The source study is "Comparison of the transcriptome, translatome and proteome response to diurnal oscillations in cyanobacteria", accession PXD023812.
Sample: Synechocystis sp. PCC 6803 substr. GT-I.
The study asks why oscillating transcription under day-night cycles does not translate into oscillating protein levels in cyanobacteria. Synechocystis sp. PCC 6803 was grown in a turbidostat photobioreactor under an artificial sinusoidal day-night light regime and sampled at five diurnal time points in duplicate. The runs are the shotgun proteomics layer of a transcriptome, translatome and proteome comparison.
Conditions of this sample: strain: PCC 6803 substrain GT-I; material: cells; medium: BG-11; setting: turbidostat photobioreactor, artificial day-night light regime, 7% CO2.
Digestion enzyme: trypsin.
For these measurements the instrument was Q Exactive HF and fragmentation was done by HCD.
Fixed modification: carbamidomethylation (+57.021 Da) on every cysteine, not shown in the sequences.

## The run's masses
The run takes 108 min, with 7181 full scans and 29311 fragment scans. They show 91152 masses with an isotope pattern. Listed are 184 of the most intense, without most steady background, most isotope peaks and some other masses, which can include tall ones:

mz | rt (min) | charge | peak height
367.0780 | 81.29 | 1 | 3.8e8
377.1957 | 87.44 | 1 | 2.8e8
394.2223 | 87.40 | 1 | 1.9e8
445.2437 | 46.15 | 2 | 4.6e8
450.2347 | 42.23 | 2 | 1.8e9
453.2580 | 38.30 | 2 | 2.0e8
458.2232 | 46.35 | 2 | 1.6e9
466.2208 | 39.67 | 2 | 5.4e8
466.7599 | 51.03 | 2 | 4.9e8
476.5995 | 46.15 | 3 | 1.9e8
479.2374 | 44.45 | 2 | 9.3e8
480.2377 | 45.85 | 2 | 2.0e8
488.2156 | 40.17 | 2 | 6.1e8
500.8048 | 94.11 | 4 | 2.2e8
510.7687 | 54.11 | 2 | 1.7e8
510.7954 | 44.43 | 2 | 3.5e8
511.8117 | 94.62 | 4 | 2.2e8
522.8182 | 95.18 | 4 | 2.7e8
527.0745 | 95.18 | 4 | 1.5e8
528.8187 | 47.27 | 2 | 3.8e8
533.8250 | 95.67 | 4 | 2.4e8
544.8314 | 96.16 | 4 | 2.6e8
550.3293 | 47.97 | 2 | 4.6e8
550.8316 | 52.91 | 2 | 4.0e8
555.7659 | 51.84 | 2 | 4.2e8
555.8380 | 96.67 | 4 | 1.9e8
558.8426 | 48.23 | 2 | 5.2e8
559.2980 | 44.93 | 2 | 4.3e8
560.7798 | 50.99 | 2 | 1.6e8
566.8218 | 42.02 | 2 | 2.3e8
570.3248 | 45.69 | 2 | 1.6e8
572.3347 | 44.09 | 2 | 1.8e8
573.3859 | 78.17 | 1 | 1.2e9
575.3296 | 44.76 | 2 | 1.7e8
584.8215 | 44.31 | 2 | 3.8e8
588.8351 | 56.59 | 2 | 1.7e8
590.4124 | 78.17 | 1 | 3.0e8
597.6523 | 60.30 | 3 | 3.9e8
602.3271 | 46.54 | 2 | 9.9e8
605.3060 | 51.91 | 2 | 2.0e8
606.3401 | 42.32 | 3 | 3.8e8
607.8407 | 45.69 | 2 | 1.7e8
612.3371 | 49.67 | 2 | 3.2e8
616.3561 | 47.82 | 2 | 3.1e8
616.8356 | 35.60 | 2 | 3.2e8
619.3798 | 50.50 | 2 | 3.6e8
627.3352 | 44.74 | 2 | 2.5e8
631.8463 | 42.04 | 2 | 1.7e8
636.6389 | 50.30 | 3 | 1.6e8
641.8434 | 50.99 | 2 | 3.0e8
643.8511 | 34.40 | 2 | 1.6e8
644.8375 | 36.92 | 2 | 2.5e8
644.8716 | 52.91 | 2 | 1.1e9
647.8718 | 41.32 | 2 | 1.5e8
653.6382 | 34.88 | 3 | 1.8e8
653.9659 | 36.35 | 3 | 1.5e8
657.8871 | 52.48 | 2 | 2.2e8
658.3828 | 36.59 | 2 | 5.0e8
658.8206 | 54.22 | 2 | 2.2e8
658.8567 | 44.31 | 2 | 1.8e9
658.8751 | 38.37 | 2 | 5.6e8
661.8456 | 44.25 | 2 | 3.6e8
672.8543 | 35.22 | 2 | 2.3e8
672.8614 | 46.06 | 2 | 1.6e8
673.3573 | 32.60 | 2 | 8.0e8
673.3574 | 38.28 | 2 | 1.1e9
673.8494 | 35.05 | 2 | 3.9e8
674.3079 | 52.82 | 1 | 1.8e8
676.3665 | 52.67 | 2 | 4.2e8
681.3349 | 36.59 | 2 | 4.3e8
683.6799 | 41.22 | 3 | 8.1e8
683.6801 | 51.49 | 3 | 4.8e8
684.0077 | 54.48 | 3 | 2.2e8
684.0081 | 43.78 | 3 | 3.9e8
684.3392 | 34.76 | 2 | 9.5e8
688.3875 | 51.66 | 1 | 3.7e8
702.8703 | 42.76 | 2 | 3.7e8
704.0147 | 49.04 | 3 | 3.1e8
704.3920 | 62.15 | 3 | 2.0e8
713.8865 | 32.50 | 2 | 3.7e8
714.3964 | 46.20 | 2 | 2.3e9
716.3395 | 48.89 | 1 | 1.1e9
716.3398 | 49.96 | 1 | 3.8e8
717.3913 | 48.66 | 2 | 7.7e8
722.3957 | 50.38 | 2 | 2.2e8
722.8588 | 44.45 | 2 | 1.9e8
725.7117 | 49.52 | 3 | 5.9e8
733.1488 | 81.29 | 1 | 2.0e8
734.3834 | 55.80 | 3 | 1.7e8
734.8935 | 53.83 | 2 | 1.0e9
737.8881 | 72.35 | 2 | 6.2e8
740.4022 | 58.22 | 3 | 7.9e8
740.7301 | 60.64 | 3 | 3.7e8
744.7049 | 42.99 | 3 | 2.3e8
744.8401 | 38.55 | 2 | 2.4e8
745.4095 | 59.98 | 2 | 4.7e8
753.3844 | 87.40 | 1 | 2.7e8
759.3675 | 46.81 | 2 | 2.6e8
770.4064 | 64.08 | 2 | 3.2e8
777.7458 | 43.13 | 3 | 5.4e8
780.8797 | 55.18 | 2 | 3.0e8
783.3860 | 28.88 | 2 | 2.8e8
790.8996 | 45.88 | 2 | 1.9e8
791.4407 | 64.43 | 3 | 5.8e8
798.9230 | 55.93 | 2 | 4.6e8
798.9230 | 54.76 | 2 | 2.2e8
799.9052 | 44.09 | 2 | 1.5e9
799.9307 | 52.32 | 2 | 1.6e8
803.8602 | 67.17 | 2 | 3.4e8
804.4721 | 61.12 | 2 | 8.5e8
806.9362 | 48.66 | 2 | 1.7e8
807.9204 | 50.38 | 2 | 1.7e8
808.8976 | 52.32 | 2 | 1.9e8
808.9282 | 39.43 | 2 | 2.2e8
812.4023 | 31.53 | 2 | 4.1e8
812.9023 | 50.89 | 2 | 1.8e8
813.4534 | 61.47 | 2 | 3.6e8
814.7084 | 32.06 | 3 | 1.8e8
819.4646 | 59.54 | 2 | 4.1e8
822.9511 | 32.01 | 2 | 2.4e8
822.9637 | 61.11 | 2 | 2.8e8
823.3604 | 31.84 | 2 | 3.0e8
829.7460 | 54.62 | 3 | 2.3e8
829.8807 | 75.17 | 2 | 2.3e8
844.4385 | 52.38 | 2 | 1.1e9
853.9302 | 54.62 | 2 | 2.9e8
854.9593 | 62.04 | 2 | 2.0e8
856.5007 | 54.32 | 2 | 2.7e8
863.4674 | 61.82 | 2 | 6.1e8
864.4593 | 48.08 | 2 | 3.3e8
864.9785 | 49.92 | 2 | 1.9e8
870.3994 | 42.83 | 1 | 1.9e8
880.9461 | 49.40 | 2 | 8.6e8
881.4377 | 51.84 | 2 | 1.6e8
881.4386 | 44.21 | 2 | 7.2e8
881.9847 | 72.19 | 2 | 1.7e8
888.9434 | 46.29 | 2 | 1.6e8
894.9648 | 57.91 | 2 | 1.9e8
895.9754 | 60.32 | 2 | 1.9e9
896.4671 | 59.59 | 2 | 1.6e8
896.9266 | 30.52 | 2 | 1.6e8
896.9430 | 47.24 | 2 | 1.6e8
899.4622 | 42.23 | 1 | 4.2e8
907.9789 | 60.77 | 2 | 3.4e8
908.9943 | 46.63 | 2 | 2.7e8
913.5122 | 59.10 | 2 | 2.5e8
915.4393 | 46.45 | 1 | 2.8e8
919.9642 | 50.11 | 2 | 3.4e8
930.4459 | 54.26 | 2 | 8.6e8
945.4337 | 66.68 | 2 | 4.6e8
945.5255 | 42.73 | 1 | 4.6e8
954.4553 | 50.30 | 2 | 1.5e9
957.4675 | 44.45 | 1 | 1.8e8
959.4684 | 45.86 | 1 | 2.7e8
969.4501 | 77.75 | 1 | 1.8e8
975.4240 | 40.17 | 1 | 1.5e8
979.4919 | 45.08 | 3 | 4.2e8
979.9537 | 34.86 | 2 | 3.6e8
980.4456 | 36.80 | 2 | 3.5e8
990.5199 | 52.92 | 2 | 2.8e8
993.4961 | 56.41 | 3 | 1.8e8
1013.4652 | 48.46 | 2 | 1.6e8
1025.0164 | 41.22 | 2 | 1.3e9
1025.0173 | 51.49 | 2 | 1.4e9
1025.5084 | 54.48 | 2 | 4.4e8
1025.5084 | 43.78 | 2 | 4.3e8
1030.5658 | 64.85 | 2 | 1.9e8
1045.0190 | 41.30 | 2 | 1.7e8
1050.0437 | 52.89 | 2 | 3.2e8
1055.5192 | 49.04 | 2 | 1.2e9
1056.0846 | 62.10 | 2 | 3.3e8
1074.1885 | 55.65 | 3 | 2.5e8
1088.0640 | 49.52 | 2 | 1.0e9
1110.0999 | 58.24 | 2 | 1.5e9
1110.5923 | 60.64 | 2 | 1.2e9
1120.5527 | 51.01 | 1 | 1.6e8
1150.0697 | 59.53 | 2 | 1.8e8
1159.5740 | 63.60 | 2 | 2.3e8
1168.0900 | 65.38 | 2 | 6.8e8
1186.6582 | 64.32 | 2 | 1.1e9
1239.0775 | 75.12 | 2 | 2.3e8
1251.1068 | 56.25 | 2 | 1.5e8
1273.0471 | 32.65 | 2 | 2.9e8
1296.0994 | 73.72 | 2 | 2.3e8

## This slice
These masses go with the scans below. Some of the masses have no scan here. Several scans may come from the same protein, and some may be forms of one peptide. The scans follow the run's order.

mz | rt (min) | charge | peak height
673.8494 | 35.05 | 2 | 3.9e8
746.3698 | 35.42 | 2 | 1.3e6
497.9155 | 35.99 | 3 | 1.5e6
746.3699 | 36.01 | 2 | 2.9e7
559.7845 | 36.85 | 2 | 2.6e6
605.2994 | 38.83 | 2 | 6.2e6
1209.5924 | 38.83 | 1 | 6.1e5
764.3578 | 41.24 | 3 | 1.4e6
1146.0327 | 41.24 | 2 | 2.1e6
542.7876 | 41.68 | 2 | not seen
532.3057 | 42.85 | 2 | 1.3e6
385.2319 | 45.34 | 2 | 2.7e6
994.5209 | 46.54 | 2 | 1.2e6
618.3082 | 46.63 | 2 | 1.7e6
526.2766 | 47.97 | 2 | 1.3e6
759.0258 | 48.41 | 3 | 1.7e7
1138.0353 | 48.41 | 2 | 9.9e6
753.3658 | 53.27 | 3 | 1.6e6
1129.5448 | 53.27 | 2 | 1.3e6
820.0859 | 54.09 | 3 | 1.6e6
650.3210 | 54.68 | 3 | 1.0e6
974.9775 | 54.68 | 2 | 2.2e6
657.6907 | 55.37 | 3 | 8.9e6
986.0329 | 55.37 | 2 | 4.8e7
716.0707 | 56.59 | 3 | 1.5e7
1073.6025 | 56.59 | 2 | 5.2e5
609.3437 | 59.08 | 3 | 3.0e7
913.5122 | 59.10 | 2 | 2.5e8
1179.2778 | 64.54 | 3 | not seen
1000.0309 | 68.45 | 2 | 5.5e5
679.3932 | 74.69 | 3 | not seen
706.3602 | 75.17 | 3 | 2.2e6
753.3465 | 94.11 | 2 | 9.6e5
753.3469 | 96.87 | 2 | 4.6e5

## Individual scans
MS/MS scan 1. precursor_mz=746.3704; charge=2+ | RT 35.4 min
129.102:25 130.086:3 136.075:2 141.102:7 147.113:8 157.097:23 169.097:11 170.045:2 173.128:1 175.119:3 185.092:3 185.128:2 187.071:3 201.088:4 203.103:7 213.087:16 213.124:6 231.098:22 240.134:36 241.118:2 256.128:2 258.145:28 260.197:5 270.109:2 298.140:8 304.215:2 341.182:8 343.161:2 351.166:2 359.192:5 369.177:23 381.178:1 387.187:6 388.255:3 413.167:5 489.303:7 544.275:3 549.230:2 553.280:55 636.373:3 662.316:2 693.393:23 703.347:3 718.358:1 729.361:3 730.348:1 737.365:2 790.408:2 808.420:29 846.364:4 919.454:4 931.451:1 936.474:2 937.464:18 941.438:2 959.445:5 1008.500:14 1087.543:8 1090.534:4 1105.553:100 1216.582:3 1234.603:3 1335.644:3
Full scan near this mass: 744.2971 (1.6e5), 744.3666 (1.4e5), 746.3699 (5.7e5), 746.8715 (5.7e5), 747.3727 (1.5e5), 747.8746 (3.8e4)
Peptide: GVTEPAEDGFTQIK - very high
Interpreted peaks:
a2+ 129.102
y1-NH3+ 130.086
int PA-CO 141.102
y1+ 147.113
b2+ 157.097
int PA 169.097
int AE 201.088
int TE-CO 203.103
int TE-H2O 213.087
int TE 231.098
b3-H2O+ 240.134
b3+ 258.145
y2+ 260.197
int EPA 298.140
a4+ 359.192
b4-H2O+ 369.177
b4+ 387.187
y3+ 388.255
int PAED 413.167
y4+ 489.303
y10-H2O++ 544.275
y10++ 553.280
y5+ 636.373
y6+ 693.393
precursor-H2O++ 737.365
y7-H2O+ 790.408
y7+ 808.420
y8-H2O+ 919.454
y8+ 937.464
y9+ 1008.500
y10-H2O+ 1087.543
y10+ 1105.553
y11-H2O+ 1216.582
y11+ 1234.603
y12+ 1335.644

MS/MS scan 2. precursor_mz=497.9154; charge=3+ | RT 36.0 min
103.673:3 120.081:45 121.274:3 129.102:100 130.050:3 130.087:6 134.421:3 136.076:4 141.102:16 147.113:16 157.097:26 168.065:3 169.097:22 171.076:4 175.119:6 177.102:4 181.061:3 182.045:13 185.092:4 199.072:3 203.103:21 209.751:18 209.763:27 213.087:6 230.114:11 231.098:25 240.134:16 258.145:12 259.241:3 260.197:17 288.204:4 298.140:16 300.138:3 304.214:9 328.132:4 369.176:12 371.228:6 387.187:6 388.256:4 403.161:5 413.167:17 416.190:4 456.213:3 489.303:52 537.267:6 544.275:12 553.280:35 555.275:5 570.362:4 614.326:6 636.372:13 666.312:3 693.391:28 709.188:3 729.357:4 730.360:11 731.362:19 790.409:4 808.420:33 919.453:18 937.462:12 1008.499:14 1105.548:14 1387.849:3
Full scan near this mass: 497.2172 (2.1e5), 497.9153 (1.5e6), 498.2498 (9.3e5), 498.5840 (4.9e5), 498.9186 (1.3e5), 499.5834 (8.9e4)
The same neutral mass as scan 1, in a different charge state. The peaks in common include that scan's y4+, y5+, y6+, y7+, y8+, y9+, y10+ and y10++.
Peptide: GVTEPAEDGFTQIK - very high
Interpreted peaks:
F immonium 120.081
a2+ 129.102
y1-NH3+ 130.087
int PA-CO 141.102
y1+ 147.113
b2+ 157.097
int PA 169.097
int TE-CO 203.103
int TE-H2O 213.087
int TQ 230.114
int TE 231.098
b3-H2O+ 240.134
b3+ 258.145
y2+ 260.197
int EPA 298.140
b4-H2O+ 369.176
y3-NH3+ 371.228
b4+ 387.187
y3+ 388.256
int PAED 413.167
y4+ 489.303
b6-H2O+ 537.267
y10-H2O++ 544.275
y10++ 553.280
b6+ 555.275
y5+ 636.372
b7-H2O+ 666.312
y6+ 693.391
y7-H2O+ 790.409
y7+ 808.420
y8-H2O+ 919.453
y8+ 937.462
y9+ 1008.499
y10+ 1105.548

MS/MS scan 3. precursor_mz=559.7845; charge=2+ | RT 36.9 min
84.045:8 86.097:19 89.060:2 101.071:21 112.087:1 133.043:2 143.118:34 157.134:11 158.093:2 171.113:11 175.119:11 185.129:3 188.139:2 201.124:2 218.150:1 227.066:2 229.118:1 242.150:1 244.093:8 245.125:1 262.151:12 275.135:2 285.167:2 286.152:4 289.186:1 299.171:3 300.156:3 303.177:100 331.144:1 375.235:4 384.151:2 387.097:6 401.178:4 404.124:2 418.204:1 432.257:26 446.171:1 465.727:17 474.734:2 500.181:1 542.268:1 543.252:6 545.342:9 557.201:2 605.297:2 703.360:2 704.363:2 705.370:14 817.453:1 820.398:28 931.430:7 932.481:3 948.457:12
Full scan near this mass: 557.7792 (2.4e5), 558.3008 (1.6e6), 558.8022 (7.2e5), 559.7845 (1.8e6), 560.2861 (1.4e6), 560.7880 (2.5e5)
Peptide: GLQDCLGISR - very high
Interpreted peaks:
Q-NH3 immonium 84.045
L/I immonium 86.097
Q immonium 101.071
R-NH3 immonium 112.087
C(cam) immonium 133.043
a2+ 143.118
y1-NH3+ 158.093
b2+ 171.113
y1+ 175.119
int IS 201.124
int LQ 242.150
int QD 244.093
y2-NH3+ 245.125
y2+ 262.151
b3+ 299.171
int CLG 331.144
y3+ 375.235
int QDC 404.124
y4+ 432.257
int DCLG 446.171
y8-H2O++ 465.727
y8++ 474.734
y5+ 545.342
b5-NH3+ 557.201
y6+ 705.370
y7+ 820.398
y8-NH3+ 931.430
y8+ 948.457

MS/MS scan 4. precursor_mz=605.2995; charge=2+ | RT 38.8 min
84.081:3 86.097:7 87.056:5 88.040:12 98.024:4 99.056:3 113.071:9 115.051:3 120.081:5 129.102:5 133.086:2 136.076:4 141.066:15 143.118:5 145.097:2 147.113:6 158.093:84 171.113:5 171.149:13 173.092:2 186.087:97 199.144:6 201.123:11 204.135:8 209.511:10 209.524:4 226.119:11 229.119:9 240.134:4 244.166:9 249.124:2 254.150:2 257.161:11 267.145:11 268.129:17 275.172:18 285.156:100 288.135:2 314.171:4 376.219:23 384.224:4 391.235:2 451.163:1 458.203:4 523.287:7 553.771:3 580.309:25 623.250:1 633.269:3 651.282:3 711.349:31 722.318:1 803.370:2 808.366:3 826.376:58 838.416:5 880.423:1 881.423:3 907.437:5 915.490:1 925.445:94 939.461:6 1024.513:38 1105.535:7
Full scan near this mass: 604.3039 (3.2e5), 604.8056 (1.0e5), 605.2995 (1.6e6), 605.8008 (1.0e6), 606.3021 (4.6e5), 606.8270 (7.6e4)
Peptide: NAVVDMGFTAGK - very high
Interpreted peaks:
K-NH3 immonium 84.081
a1+ 87.056
D immonium 88.040
F immonium 120.081
y1-H2O+ 129.102
int AV-CO 143.118
int TA-CO 145.097
y1+ 147.113
a2+ 158.093
int AV 171.113
int VV-CO 171.149
int TA 173.092
b2+ 186.087
int VV 199.144
y2+ 204.135
int FT 249.124
a3+ 257.161
b3-H2O+ 267.145
b3-NH3+ 268.129
y3+ 275.172
b3+ 285.156
int VVD 314.171
y4+ 376.219
b4+ 384.224
int DMGF 451.163
y5+ 523.287
y6+ 580.309
y7+ 711.349
y8-H2O+ 808.366
y8+ 826.376
y9-H2O+ 907.437
y9+ 925.445
y10+ 1024.513

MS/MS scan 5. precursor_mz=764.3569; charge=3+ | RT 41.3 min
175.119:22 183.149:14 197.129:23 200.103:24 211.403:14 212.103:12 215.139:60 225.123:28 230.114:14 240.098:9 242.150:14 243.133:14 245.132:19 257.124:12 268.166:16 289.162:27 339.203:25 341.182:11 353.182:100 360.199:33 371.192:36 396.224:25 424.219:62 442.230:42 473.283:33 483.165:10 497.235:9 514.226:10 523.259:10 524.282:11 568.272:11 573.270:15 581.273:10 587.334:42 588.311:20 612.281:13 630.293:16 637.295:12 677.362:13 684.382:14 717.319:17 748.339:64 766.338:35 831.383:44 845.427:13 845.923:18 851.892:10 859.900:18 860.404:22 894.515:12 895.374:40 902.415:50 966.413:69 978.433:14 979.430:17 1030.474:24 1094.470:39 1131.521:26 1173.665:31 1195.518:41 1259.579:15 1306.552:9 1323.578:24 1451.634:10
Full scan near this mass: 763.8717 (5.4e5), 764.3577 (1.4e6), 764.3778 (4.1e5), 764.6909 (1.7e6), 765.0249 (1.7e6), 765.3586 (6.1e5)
Peptide: EIQAMGPLQQTQAM(+15.99)CDLANR - very high
Interpreted peaks:
y1+ 175.119
int QA 200.103
int QT-H2O 212.103
a2+ 215.139
b2-H2O+ 225.123
int QT 230.114
int IQ 242.150
b2+ 243.133
int QQ 257.124
int GPL 268.166
y2+ 289.162
int PLQ 339.203
b3-H2O+ 353.182
y3+ 360.199
b3+ 371.192
int GPLQ 396.224
b4-H2O+ 424.219
b4+ 442.230
y4+ 473.283
b5+ 573.270
y5+ 588.311
b6-H2O+ 612.281
b6+ 630.293
y12-H2O++ 717.319
y6+ 748.339
y14++ 831.383
y15++ 859.900
y15++ M+1 860.404
y7+ 895.374
y8-CH4SO+ 902.415
y8+ 966.413
y9-CH4SO+ 1030.474
y9+ 1094.470
y10-CH4SO+ 1131.521
y10+ 1195.518
y11-CH4SO+ 1259.579
y11-NH3+ 1306.552
y11+ 1323.578
y12+ 1451.634

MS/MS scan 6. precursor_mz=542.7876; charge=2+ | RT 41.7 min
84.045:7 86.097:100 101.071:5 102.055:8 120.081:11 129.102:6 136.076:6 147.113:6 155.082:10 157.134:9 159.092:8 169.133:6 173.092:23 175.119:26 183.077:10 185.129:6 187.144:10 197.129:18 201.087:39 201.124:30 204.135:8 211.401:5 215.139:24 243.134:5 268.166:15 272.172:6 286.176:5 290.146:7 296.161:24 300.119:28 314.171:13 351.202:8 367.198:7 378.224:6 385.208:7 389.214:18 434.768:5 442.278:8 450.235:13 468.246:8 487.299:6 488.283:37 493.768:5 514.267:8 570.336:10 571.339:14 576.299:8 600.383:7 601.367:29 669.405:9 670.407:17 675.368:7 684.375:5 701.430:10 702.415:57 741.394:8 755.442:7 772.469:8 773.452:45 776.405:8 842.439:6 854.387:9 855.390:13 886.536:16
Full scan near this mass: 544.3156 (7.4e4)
Peptide: ELTGGIYFGK - high
Interpreted peaks:
E-H2O immonium 84.045
L/I immonium 86.097
a1+ 102.055
F immonium 120.081
y1-H2O+ 129.102
Y immonium 136.076
y1+ 147.113
y2+ 204.135
a2+ 215.139
b2+ 243.134
y3+ 351.202
y4+ 514.267
y6+ 684.375
y7+ 741.394
y8+ 842.439

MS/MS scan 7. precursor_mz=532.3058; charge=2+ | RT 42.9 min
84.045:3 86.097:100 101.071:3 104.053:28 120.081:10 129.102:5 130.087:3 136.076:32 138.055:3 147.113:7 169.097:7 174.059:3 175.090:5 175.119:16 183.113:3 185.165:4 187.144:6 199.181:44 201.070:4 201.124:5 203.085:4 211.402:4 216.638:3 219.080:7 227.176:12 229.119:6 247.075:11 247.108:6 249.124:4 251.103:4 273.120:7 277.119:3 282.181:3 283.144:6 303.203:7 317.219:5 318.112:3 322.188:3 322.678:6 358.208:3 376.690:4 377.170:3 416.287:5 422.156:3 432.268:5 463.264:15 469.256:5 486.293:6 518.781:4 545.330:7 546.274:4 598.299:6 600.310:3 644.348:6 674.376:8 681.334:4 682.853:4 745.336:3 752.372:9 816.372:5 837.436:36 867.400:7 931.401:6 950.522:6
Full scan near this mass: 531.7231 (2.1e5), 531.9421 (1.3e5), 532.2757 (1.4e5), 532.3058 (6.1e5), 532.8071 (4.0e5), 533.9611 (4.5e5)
Peptide: LLYEELGVK - very high
Interpreted peaks:
E-H2O immonium 84.045
L/I immonium 86.097
y1-H2O+ 129.102
y1-NH3+ 130.087
Y immonium 136.076
y1+ 147.113
a2+ 199.181
b2+ 227.176
y3+ 303.203
y4+ 416.287
int YEE 422.156
y5+ 545.330
y6+ 674.376
y7+ 837.436
y8+ 950.522

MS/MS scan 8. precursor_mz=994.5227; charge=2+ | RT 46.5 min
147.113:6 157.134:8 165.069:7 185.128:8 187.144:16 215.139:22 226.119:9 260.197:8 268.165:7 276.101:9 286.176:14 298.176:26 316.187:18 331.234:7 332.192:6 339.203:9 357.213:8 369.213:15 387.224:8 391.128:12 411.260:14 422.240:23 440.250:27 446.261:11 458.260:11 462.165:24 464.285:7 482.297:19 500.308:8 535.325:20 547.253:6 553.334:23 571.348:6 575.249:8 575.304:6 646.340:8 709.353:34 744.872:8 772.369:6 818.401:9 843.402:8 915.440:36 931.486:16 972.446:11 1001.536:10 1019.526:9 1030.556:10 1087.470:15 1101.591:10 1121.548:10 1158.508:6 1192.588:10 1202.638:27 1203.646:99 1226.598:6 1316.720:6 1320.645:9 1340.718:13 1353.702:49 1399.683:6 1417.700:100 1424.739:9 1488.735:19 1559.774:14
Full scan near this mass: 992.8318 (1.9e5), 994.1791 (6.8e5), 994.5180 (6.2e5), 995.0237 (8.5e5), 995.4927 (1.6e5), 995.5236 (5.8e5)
Peptide: TLTIAAPGAASM(+15.99)QLAEN(+0.98)ALK - very high
Interpreted peaks:
y1+ 147.113
int IA-CO 157.134
int IA 185.128
a2+ 187.144
b2+ 215.139
int APG 226.119
y2+ 260.197
int TIA-H2O 268.165
int M(+15.99)Q 276.101
int TIA 286.176
b3-H2O+ 298.176
b3+ 316.187
y3+ 331.234
int TIAA 357.213
b4-H2O+ 411.260
y4+ 446.261
b5-H2O+ 482.297
b5+ 500.308
b6-H2O+ 553.334
b6+ 571.348
y5+ 575.304
y6+ 646.340
y14++ 709.353
y15++ 744.872
y10+ 1121.548
y11+ 1192.588
y13+ 1320.645
y14-CH4SO+ 1353.702
y14-H2O+ 1399.683
y14+ 1417.700
y15-CH4SO+ 1424.739
y15+ 1488.735
y16+ 1559.774

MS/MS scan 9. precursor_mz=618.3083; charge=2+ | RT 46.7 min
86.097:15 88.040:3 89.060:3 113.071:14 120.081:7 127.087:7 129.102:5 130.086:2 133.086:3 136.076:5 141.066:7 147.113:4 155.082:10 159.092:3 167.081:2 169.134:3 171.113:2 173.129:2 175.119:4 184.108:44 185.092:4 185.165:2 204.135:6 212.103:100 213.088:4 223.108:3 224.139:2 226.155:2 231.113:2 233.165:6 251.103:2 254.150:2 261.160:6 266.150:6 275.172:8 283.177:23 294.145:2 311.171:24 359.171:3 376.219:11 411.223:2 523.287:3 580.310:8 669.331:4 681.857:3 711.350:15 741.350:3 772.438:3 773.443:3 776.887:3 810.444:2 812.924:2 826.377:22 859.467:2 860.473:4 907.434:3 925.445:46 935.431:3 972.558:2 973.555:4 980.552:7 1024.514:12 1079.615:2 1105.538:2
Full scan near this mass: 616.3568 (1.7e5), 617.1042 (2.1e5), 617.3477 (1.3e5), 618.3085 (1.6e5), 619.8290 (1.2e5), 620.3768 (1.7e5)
Relative to scan 4, the neutral mass is about 26.02 Da heavier. The peaks in common include that scan's y3+, y4+, y5+, y6+, y7+, y8+, y9+ and y10+. Moved by the same mass: scan 4's b2+ to 212.103, b3+ to 311.171.
Peptide: (+26.02)-NAVVDMGFTAGK - high
Interpreted peaks:
D immonium 88.040
a1+ 113.071
F immonium 120.081
y1-H2O+ 129.102
y1-NH3+ 130.086
b1+ 141.066
y1+ 147.113
int AV 171.113
a2+ 184.108
y2+ 204.135
b2+ 212.103
y3+ 275.172
a3+ 283.177
b3-NH3+ 294.145
b3+ 311.171
y4+ 376.219
y5+ 523.287
y6+ 580.310
y7+ 711.350
y8+ 826.377
y9-H2O+ 907.434
y9+ 925.445
y10+ 1024.514

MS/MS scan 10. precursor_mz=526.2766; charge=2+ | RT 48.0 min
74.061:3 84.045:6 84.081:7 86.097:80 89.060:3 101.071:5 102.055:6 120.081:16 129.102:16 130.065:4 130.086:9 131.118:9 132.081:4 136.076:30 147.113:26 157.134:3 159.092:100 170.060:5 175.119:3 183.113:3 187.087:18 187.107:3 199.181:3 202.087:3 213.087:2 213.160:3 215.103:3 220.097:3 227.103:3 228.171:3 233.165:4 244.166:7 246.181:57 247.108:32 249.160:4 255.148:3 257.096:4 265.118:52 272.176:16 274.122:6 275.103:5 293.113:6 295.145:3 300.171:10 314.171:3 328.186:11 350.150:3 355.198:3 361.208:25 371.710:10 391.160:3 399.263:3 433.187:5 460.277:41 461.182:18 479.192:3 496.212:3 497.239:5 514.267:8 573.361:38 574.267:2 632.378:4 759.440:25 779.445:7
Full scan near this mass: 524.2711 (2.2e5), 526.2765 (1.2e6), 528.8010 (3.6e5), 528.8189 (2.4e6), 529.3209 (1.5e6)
Peptide: EYWIVDVK - very high
Interpreted peaks:
E-H2O immonium 84.045
K-NH3 immonium 84.081
L/I immonium 86.097
a1+ 102.055
y1-H2O+ 129.102
y1-NH3+ 130.086
Y immonium 136.076
y1+ 147.113
W immonium 159.092
int VD-CO 187.107
int IV 213.160
int VD 215.103
y2-H2O+ 228.171
y2+ 246.181
a2+ 265.118
int WI-CO 272.176
b2-H2O+ 275.103
b2+ 293.113
int WI 300.171
int VDV 314.171
int IVD 328.186
int YW 350.150
y3+ 361.208
y6-NH3++ 371.710
y4+ 460.277
b3-H2O+ 461.182
b3+ 479.192
int WIVD 514.267
y5+ 573.361
b4-H2O+ 574.267
y6+ 759.440

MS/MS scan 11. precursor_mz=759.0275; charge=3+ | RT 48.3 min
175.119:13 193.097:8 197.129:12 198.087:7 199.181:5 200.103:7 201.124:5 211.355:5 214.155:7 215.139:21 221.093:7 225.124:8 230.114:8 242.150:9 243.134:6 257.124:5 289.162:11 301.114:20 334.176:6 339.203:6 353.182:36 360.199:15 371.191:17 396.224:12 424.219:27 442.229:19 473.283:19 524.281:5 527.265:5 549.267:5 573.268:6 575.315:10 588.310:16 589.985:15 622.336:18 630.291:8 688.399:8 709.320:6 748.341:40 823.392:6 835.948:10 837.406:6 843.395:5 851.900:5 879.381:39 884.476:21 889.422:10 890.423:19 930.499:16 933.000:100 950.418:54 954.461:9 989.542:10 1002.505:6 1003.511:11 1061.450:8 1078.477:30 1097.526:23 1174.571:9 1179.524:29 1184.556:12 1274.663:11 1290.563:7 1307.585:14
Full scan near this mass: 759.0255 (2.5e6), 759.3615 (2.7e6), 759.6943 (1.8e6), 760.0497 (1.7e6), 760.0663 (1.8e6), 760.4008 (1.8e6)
Relative to scan 5, this peptide measures about 15.99 Da lighter. Shared peaks include that scan's b5+, b6+, y1+, y2+, y3+, y4+, y5+ and y6+. Shifted by that mass: scan 5's y7+ to 879.381, y8+ to 950.418, y9+ to 1078.477, y10+ to 1179.524, y11+ to 1307.585.
Peptide: EIQAMGPLQQTQAMCDLANR - very high
Interpreted peaks:
y1+ 175.119
int QA 200.103
int IQ-CO 214.155
a2+ 215.139
b2-H2O+ 225.124
int QT 230.114
int IQ 242.150
b2+ 243.134
int QQ 257.124
y2+ 289.162
int PLQ 339.203
b3-H2O+ 353.182
y3+ 360.199
b3+ 371.191
int GPLQ 396.224
b4-H2O+ 424.219
b4+ 442.229
y4+ 473.283
b5+ 573.268
y5+ 588.310
b6+ 630.291
y6+ 748.341
y14++ 823.392
y15-NH3++ 843.395
y15++ 851.900
y7+ 879.381
y8+ 950.418
y9-NH3+ 1061.450
y9+ 1078.477
y10+ 1179.524
y11-NH3+ 1290.563
y11+ 1307.585

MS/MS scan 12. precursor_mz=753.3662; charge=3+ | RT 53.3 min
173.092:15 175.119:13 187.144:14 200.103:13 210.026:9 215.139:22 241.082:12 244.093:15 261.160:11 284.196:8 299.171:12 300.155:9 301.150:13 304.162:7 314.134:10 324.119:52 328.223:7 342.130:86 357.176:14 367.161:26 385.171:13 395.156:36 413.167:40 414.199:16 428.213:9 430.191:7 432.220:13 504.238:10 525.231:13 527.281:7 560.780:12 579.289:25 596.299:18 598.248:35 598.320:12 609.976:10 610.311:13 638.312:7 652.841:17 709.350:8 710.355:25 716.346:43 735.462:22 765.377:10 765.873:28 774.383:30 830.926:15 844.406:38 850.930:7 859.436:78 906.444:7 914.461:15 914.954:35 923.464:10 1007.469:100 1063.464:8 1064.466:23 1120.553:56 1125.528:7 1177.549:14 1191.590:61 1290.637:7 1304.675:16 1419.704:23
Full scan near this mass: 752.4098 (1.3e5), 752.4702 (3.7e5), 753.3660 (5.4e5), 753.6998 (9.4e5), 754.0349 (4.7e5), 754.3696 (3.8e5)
Peptide: (-17.03)-QETAQGLQDLAIYQHFQER - very high
Interpreted peaks:
int TA 173.092
y1+ 175.119
int AQ 200.103
b2+ 241.082
int QD 244.093
int QGL 299.171
int DLA 300.155
int TAQ 301.150
y2+ 304.162
a3+ 314.134
b3-H2O+ 324.119
b3+ 342.130
int LQD 357.176
a4+ 385.171
b4-H2O+ 395.156
b4+ 413.167
int GLQD 414.199
int QDLA 428.213
int ETAQ 430.191
y3+ 432.220
y7++ 504.238
y8++ 560.780
y4+ 579.289
y9++ 596.299
b6+ 598.248
y10++ 652.841
y11++ 710.355
y5+ 716.346
y12-H2O++ 765.377
y12-NH3++ 765.873
y12++ 774.383
y13++ 830.926
y6+ 844.406
y14-NH3++ 850.930
y14++ 859.436
y15-H2O++ 914.461
y15-NH3++ 914.954
y15++ 923.464
y7+ 1007.469
y8+ 1120.553
y9+ 1191.590
y10+ 1304.675
y11+ 1419.704

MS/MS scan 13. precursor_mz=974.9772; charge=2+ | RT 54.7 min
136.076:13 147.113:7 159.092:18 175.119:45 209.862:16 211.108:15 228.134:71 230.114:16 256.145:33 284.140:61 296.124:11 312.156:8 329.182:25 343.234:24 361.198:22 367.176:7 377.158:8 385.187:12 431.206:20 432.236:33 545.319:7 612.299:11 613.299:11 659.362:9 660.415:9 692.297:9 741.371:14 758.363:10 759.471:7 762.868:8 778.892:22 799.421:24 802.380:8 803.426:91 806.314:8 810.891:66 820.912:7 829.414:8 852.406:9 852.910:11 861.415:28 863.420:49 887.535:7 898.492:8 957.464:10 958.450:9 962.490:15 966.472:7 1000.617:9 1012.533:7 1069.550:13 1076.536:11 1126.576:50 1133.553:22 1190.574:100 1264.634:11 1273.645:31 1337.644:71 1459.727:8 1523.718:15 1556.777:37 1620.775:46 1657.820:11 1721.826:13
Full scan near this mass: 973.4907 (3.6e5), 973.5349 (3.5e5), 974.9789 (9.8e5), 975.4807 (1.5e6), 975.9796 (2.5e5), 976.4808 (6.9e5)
Peptide: VQTPWFGGNVGM(+15.99)NIAWR - very high
Interpreted peaks:
W immonium 159.092
y1+ 175.119
b2-NH3+ 211.108
b2+ 228.134
int QT 230.114
int PW-CO 256.145
int PW 284.140
b3-NH3+ 312.156
b3+ 329.182
y2+ 361.198
int TPW-H2O 367.176
int TPW 385.187
int PWF 431.206
y3+ 432.236
y4+ 545.319
y5+ 659.362
b6-H2O+ 741.371
y14-CH4SO++ 778.892
y7-CH4SO+ 799.421
y14-NH3++ 802.380
y14++ 810.891
y15-CH4SO++ 829.414
y15-H2O++ 852.406
y15-NH3++ 852.910
y15++ 861.415
y7+ 863.420
y8-CH4SO+ 898.492
y8+ 962.490
precursor-NH3++ 966.472
y9-CH4SO+ 1012.533
y10-CH4SO+ 1069.550
y9+ 1076.536
y11-CH4SO+ 1126.576
y10+ 1133.553
y11+ 1190.574
y12-CH4SO+ 1273.645
y12+ 1337.644
y13-CH4SO+ 1459.727
y13+ 1523.718
y14-CH4SO+ 1556.777
y14+ 1620.775
y15-CH4SO+ 1657.820
y15+ 1721.826

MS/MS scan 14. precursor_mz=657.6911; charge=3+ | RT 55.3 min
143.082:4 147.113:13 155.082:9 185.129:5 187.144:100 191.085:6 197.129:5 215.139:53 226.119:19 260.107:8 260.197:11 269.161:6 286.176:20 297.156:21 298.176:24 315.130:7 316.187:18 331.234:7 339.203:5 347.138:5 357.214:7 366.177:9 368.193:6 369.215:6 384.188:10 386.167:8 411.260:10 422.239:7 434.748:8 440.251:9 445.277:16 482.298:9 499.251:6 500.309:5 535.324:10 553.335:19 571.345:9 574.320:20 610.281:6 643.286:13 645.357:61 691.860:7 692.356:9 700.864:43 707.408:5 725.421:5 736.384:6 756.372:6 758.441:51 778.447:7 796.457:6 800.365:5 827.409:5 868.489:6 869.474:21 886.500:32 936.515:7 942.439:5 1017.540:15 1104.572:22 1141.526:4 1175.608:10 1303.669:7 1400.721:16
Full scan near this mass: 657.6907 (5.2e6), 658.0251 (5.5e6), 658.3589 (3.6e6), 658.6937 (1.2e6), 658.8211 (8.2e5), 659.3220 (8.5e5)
Relative to scan 8, this peptide measures about 16.98 Da lighter. The peaks in common include scan 8's b2+, b3+, b5+, b6+, y1+, y2+ and y3+. Moved by the same mass, divided by the ion's charge: that scan's y10+ to 1104.572, y11+ to 1175.608, y13+ to 1303.669, y14+ to 1400.721, y14++ to 700.864.
Peptide: TLTIAAPGAASMQLAENALK - very high
Interpreted peaks:
int AA 143.082
y1+ 147.113
int PG 155.082
int IA 185.129
a2+ 187.144
b2-H2O+ 197.129
b2+ 215.139
int APG 226.119
int MQ 260.107
y2+ 260.197
int TIA 286.176
int AAPG 297.156
b3-H2O+ 298.176
int AEN 315.130
b3+ 316.187
y3+ 331.234
int SMQ 347.138
int TIAA 357.214
int PGAAS 384.188
int AENA 386.167
b4-H2O+ 411.260
y8-H2O++ 434.748
y4+ 445.277
b5-H2O+ 482.298
b5+ 500.309
b6-H2O+ 553.335
b6+ 571.345
y5+ 574.320
y6+ 645.357
y14-H2O++ 691.860
y14-NH3++ 692.356
y14++ 700.864
b8-H2O+ 707.408
b8+ 725.421
y15++ 736.384
y7+ 758.441
b9-H2O+ 778.447
b9+ 796.457
y8-H2O+ 868.489
y8-NH3+ 869.474
y8+ 886.500
b11-H2O+ 936.515
y9+ 1017.540
y10+ 1104.572
y11+ 1175.608
y13+ 1303.669
y14+ 1400.721

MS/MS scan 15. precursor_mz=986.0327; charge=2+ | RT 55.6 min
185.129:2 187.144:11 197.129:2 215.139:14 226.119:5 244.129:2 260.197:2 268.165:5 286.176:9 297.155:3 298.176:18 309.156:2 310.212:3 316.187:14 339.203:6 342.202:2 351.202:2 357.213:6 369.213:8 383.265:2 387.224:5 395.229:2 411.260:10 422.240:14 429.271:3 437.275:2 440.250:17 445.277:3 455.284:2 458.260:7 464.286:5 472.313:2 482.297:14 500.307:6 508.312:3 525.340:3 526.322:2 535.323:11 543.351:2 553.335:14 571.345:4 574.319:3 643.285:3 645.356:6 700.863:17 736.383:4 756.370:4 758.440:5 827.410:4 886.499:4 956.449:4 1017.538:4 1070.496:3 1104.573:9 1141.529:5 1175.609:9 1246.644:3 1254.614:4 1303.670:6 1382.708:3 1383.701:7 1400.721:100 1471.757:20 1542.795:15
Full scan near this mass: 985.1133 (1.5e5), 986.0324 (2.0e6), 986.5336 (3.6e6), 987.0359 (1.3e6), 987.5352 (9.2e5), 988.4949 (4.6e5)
Same neutral mass as scan 14, at another charge and at about the same time. The peaks in common include that scan's y8+, y9+, y10+, y11+, y13+, y14+, y14++ and y15++.
Peptide: TLTIAAPGAASMQLAENALK - very high
Interpreted peaks:
int IA 185.129
a2+ 187.144
b2-H2O+ 197.129
b2+ 215.139
int APG 226.119
y2+ 260.197
int TIA-H2O 268.165
int TIA 286.176
int AAPG 297.155
b3-H2O+ 298.176
b3+ 316.187
int TIAA 357.213
b4-H2O+ 411.260
b4+ 429.271
y4+ 445.277
a5+ 472.313
b5-H2O+ 482.297
b5+ 500.307
a6+ 543.351
b6-H2O+ 553.335
b6+ 571.345
y5+ 574.319
y6+ 645.356
y14++ 700.863
y15++ 736.383
y7+ 758.440
y8+ 886.499
y9+ 1017.538
y10+ 1104.573
y11+ 1175.609
y12+ 1246.644
y13+ 1303.670
y14-H2O+ 1382.708
y14-NH3+ 1383.701
y14+ 1400.721
y15+ 1471.757
y16+ 1542.795

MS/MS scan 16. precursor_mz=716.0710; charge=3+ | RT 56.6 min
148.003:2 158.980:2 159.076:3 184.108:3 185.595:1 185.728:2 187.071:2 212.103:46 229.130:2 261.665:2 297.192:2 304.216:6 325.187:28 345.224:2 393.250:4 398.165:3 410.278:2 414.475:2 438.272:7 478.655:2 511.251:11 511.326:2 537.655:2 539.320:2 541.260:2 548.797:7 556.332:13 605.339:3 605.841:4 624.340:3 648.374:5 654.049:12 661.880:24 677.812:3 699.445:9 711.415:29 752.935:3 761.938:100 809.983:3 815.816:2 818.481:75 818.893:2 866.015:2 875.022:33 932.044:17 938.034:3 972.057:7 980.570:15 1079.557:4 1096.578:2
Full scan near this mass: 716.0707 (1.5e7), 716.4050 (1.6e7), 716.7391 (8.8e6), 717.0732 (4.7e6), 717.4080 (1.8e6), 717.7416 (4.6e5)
Peptide: ADPNLLTVILPQSLDRQPR - very high
Interpreted peaks:
a2+ 159.076
int PN-CO 184.108
b2+ 187.071
int PN 212.103
int PNL 325.187
b4+ 398.165
int PNLL 438.272
b5+ 511.251
int PNLLT 539.320
int PQSLD 541.260
y9++ 548.797
y4+ 556.332
y10++ 605.339
y10++ M+1 605.841
b6+ 624.340
y17+++ 654.049
y11++ 661.880
y12++ 711.415
y13-H2O++ 752.935
y13++ 761.938
y14++ 818.481
y15-H2O++ 866.015
y15++ 875.022
y16++ 932.044
y17-NH3++ 972.057
y17++ 980.570
y9-NH3+ 1079.557
y9+ 1096.578

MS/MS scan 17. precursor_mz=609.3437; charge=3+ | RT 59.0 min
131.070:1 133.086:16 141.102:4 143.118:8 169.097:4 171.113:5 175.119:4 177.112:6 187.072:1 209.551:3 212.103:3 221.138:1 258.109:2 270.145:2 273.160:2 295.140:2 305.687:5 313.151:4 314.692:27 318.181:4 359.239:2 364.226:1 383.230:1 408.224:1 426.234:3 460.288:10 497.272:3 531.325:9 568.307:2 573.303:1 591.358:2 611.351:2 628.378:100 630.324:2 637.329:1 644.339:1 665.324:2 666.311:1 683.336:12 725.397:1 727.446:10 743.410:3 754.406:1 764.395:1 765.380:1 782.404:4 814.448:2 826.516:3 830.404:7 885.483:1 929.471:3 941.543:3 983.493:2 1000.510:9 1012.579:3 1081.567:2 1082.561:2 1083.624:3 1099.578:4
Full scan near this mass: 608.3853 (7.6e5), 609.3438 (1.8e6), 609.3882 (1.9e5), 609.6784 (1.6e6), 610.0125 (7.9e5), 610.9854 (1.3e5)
Peptide: GIFPNTLAADVVPATIAR - very high
Interpreted peaks:
int PA-CO 141.102
a2+ 143.118
int PA 169.097
b2+ 171.113
y1+ 175.119
int AD 187.072
int PN 212.103
int AAD 258.109
int PAT 270.145
int PNT-H2O 295.140
y6-H2O++ 305.687
int PNT 313.151
y6++ 314.692
b3+ 318.181
y3+ 359.239
y7++ 364.226
int PATI 383.230
int PNTL 426.234
y4+ 460.288
int PNTLA 497.272
y5+ 531.325
int PNTLAA 568.307
y6-NH3+ 611.351
y6+ 628.378
b6+ 630.324
b7-H2O+ 725.397
y7+ 727.446
b7+ 743.410
b8+ 814.448
y8+ 826.516
b9+ 885.483
y9+ 941.543
b10-NH3+ 983.493
b10+ 1000.510
y10+ 1012.579
b11-H2O+ 1081.567
b11-NH3+ 1082.561
y11+ 1083.624
b11+ 1099.578

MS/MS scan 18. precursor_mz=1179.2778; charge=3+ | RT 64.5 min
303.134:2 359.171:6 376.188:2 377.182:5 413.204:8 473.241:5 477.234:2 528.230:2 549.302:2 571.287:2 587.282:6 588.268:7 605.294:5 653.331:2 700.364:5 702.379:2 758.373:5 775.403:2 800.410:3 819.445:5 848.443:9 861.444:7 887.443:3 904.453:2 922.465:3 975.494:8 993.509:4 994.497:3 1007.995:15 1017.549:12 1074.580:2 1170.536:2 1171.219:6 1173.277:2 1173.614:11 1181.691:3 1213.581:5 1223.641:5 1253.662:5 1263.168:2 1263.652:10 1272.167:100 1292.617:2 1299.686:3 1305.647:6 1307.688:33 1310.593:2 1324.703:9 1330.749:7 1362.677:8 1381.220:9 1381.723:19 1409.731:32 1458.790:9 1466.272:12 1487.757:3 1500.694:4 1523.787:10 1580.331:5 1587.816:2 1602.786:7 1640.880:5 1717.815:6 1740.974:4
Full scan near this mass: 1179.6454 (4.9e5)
Peptide: QTFLDLGFAPPSNAYLNQIDLSRPEVTYPLR - high
Interpreted peaks:
b3-H2O+ 359.171
int FLD 376.188
b3+ 377.182
b4-NH3+ 473.241
int TFLD 477.234
b5-H2O+ 587.282
b5-NH3+ 588.268
b5+ 605.294
b6-H2O+ 700.364
b7-NH3+ 758.373
b7+ 775.403
b8-H2O+ 904.453
b8+ 922.465
b9-H2O+ 975.494
b9+ 993.509
y18++ 1074.580
precursor-H2O+++ 1173.277
precursor-NH3+++ 1173.614
y21++ 1223.641
y22-H2O++ 1263.168
y22-NH3++ 1263.652
y22++ 1272.167
y23++ 1307.688
y11+ 1330.749
y24++ 1381.220
y24++ M+1 1381.723
y25++ 1409.731
y26++ 1466.272
y27++ 1523.787
y28++ 1580.331

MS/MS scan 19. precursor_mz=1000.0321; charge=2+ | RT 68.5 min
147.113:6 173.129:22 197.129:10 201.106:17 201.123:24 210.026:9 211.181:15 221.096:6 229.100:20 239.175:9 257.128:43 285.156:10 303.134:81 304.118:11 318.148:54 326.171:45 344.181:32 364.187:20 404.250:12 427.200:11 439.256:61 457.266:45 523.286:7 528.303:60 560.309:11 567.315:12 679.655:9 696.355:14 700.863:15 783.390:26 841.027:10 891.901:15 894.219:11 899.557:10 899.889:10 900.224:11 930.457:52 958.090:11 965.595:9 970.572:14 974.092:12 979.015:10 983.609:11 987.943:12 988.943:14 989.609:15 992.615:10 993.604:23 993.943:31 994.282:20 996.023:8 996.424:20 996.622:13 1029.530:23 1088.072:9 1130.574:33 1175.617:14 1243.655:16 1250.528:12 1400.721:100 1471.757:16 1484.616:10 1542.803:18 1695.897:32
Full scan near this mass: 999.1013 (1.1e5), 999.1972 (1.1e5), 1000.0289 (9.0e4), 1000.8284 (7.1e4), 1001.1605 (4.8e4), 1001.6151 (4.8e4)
Peptide: (+27.99)-TLTIAAPGAASMQLAENALK - very low or TLT(+27.99)IAAPGAASMQLAENALK - very low
The site of the modification is ambiguous.
Interpreted peaks for the first candidate:
y1+ 147.113
b3-H2O+ 326.171
b3+ 344.181
b4-H2O+ 439.256
b4+ 457.266
b5+ 528.303
y14++ 700.863
y11+ 1175.617
y14+ 1400.721
y15+ 1471.757
y16+ 1542.803

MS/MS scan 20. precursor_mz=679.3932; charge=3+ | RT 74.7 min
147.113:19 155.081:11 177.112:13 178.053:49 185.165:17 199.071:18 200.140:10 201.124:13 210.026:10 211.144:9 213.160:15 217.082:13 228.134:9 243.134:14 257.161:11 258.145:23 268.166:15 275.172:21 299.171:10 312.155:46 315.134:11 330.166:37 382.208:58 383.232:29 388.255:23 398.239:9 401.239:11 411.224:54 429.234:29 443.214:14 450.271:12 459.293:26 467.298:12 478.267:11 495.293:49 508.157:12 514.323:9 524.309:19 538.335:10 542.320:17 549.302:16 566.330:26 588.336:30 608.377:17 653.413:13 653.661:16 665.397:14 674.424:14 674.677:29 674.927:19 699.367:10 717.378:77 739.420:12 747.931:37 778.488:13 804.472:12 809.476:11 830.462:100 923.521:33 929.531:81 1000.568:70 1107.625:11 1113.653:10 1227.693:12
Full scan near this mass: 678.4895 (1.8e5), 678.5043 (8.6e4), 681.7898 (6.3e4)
Peptide: ESLVLPGLNLAVLEEALQK - very high
Interpreted peaks:
y1+ 147.113
int PG 155.081
int LV-CO 185.165
b2-H2O+ 199.071
int LN-CO 200.140
int SL 201.124
int LP 211.144
int LV 213.160
b2+ 217.082
int LN 228.134
int LE 243.134
y2-H2O+ 257.161
y2-NH3+ 258.145
int LPG 268.166
y2+ 275.172
int NLA 299.171
b3-H2O+ 312.155
b3+ 330.166
int PGLN 382.208
y3+ 388.255
int GLNL 398.239
a4+ 401.239
b4-H2O+ 411.224
b4+ 429.234
int LEEA 443.214
y4+ 459.293
int PGLNL 495.293
a5+ 514.323
b5-H2O+ 524.309
b5+ 542.320
int PGLNLA 566.330
y5+ 588.336
y6-H2O+ 699.367
y6+ 717.378
y14-NH3++ 739.420
y14++ 747.931
y15++ 804.472
b8+ 809.476
y7+ 830.462
b9+ 923.521
y8+ 929.531
y9+ 1000.568
y10+ 1113.653
y11+ 1227.693

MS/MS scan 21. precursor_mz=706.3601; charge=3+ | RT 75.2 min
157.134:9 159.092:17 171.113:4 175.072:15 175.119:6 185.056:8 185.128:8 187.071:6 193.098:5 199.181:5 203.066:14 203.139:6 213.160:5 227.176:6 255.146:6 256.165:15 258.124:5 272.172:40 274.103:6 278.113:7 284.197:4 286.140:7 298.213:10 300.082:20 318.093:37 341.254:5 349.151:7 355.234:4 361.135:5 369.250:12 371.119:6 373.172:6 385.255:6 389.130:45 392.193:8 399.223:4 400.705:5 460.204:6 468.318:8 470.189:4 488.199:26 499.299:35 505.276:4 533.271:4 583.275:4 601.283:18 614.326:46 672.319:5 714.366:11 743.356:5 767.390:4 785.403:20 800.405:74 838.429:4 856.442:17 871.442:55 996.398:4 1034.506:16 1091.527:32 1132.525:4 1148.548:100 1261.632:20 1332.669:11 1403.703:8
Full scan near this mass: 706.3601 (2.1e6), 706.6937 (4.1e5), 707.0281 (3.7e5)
Peptide: DSDAVLLAAIGGYAWDNLPR - very high
Interpreted peaks:
int LA-CO 157.134
W immonium 159.092
int AV 171.113
a2+ 175.072
y1+ 175.119
b2-H2O+ 185.056
int LA 185.128
int DA 187.071
int LL-CO 199.181
b2+ 203.066
int VL 213.160
int LL 227.176
y2-NH3+ 255.146
int LAA 256.165
int AW 258.124
y2+ 272.172
int SDA 274.103
int GGY 278.113
int AVL 284.197
int DAV 286.140
int LLA 298.213
b3-H2O+ 300.082
b3+ 318.093
int GGYA 349.151
a4+ 361.135
int LLAA 369.250
b4-H2O+ 371.119
int SDAV 373.172
y3+ 385.255
b4+ 389.130
y6-NH3++ 392.193
int DAVL 399.223
y6++ 400.705
a5+ 460.204
b5-H2O+ 470.189
b5+ 488.199
y4+ 499.299
b6-H2O+ 583.275
b6+ 601.283
y5+ 614.326
b7+ 714.366
b8-H2O+ 767.390
b8+ 785.403
y6+ 800.405
b9-H2O+ 838.429
b9+ 856.442
y7+ 871.442
y8+ 1034.506
y9+ 1091.527
y10+ 1148.548
y11+ 1261.632
y12+ 1332.669
y13+ 1403.703

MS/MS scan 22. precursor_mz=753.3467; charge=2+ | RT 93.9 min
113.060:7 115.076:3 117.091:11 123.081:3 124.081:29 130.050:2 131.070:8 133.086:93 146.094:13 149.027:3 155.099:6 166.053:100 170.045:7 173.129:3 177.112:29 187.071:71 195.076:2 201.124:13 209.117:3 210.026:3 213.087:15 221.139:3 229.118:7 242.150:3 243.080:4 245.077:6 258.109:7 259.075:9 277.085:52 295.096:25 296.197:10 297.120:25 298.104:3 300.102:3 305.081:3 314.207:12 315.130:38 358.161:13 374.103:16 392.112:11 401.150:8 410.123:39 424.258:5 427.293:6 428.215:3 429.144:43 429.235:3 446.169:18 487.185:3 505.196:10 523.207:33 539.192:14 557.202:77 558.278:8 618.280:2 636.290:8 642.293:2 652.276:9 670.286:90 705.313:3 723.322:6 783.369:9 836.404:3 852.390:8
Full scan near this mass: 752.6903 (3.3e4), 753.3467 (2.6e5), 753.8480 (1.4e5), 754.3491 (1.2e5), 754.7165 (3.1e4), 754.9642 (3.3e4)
Peptide: (-17.03)-QMGEQLLSILDEM(+15.99) - very high
Interpreted peaks:
y1+ 166.053
int LS-CO 173.129
int GE 187.071
int LS 201.124
int LD 229.118
int QL 242.150
b2+ 243.080
int DE 245.077
int EQ 258.109
y2-H2O+ 277.085
y2+ 295.096
int LLS-H2O 296.197
int GEQ-H2O 297.120
b3+ 300.102
int LLS 314.207
int GEQ 315.130
int LDE 358.161
y3-H2O+ 392.112
a4+ 401.150
y3+ 410.123
int LLSI 427.293
int GEQL 428.215
b4+ 429.144
int SILD 429.235
int MGEQ 446.169
y4-H2O+ 505.196
y4+ 523.207
b5-H2O+ 539.192
b5+ 557.202
y5-H2O+ 618.280
y5+ 636.290
a6+ 642.293
b6-H2O+ 652.276
b6+ 670.286
y6-H2O+ 705.313
y6+ 723.322
b7+ 783.369
y7+ 836.404
b8-H2O+ 852.390

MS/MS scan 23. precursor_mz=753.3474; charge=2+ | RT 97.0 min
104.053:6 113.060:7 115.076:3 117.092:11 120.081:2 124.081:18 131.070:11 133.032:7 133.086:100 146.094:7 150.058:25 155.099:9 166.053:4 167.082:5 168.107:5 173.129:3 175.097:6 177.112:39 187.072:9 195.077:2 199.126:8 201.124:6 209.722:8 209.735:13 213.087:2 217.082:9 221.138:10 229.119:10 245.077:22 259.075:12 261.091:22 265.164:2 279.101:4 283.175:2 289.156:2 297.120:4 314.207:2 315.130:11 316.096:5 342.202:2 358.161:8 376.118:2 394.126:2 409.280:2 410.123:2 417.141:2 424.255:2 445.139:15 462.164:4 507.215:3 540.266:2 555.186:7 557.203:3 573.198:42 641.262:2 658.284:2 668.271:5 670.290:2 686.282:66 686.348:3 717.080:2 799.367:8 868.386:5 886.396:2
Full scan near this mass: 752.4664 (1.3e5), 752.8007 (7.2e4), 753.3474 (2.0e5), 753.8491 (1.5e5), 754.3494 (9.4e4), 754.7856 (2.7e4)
Peptide: (-17.03)-QM(+15.99)GEQLLSILDEM - very high
Interpreted peaks:
M immonium 104.053
y1+ 150.058
b2-CH4SO+ 195.077
b2+ 259.075
y2-H2O+ 261.091
y2+ 279.101
int GEQ-H2O 297.120
int LLS 314.207
int GEQ 315.130
b3+ 316.096
int ILD 342.202
int LDE 358.161
y3-H2O+ 376.118
y3+ 394.126
a4+ 417.141
b4+ 445.139
int M(+15.99)GEQ 462.164
y4+ 507.215
b5-H2O+ 555.186
b5+ 573.198
a6+ 658.284
b6-H2O+ 668.271
b6+ 686.282
b7+ 799.367
b8-H2O+ 868.386
b8+ 886.396

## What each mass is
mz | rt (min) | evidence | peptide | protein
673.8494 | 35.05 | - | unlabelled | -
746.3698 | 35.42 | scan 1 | GVTEPAEDGFTQIK | slr1963
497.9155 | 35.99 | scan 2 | GVTEPAEDGFTQIK | slr1963
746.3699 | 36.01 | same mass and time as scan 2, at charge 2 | GVTEPAEDGFTQIK | slr1963
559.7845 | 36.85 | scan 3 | GLQDCLGISR | Slr0731 protein (P72675)
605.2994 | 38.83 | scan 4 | NAVVDMGFTAGK | slr1963
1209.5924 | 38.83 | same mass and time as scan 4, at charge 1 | NAVVDMGFTAGK | slr1963
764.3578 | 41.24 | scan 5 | EIQAMGPLQQTQAM(+15.99)CDLANR | slr1963
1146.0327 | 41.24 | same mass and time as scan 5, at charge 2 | EIQAMGPLQQTQAM(+15.99)CDLANR | slr1963
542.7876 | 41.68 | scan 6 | ELTGGIYFGK | leuB
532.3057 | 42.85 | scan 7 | LLYEELGVK | Sll1222 protein (P74023)
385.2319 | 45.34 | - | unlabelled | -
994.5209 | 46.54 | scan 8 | TLTIAAPGAASM(+15.99)QLAEN(+0.98)ALK | slr1963
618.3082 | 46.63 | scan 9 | (+26.02)-NAVVDMGFTAGK | slr1963
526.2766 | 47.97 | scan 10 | EYWIVDVK | Sll1222 protein (P74023)
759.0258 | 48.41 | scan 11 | EIQAMGPLQQTQAMCDLANR | slr1963
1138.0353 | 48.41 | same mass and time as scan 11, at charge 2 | EIQAMGPLQQTQAMCDLANR | slr1963
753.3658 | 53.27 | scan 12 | (-17.03)-QETAQGLQDLAIYQHFQER | Slr1610 protein (P72888)
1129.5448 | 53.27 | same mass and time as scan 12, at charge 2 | (-17.03)-QETAQGLQDLAIYQHFQER | Slr1610 protein (P72888)
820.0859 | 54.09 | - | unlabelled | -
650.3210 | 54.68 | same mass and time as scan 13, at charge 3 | VQTPWFGGNVGM(+15.99)NIAWR | slr1963
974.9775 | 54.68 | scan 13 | VQTPWFGGNVGM(+15.99)NIAWR | slr1963
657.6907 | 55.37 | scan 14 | TLTIAAPGAASMQLAENALK | slr1963
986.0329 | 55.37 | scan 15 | TLTIAAPGAASMQLAENALK | slr1963
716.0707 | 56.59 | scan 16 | ADPNLLTVILPQSLDRQPR | Slr1926 protein (P74478)
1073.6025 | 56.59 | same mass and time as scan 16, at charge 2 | ADPNLLTVILPQSLDRQPR | Slr1926 protein (P74478)
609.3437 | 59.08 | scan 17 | GIFPNTLAADVVPATIAR | slr1963
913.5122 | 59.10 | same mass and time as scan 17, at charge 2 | GIFPNTLAADVVPATIAR | slr1963
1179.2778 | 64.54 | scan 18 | QTFLDLGFAPPSNAYLNQIDLSRPEVTYPLR | Slr1610 protein (P72888)
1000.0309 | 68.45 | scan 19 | (+27.99)-TLTIAAPGAASMQLAENALK (only a guess) | slr1963, if the peptide is right
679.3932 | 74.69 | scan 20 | ESLVLPGLNLAVLEEALQK | Sll1222 protein (P74023)
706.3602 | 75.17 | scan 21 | DSDAVLLAAIGGYAWDNLPR | leuB
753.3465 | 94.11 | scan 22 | (-17.03)-QMGEQLLSILDEM(+15.99) | leuB
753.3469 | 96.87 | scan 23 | (-17.03)-QM(+15.99)GEQLLSILDEM | leuB

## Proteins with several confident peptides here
- Scans 1, 2, 4, 5, 8, 9, 11, 13, 14, 15 and 17: 6 peptides of Orange carotenoid-binding protein (slr1963, P74102). These scans cover residues 10-27, 50-89, 156-167, 255-268 and 273-289 of its 317 residues. Scan 19 may belong here too.
- Scans 6, 21, 22 and 23: 3 peptides of 3-isopropylmalate dehydrogenase (leuB, P73960). These scans cover residues 67-86, 137-146 and 350-362 of its 362 residues.
- Scans 7, 10 and 20: 3 peptides of Sll1222 protein (sll1222, P74023). These scans cover residues 141-157 and 176-194 of its 212 residues.
- Scans 12 and 18: 2 peptides of Slr1610 protein (slr1610, P72888). These scans cover residues 39-69 and 299-317 of its 433 residues.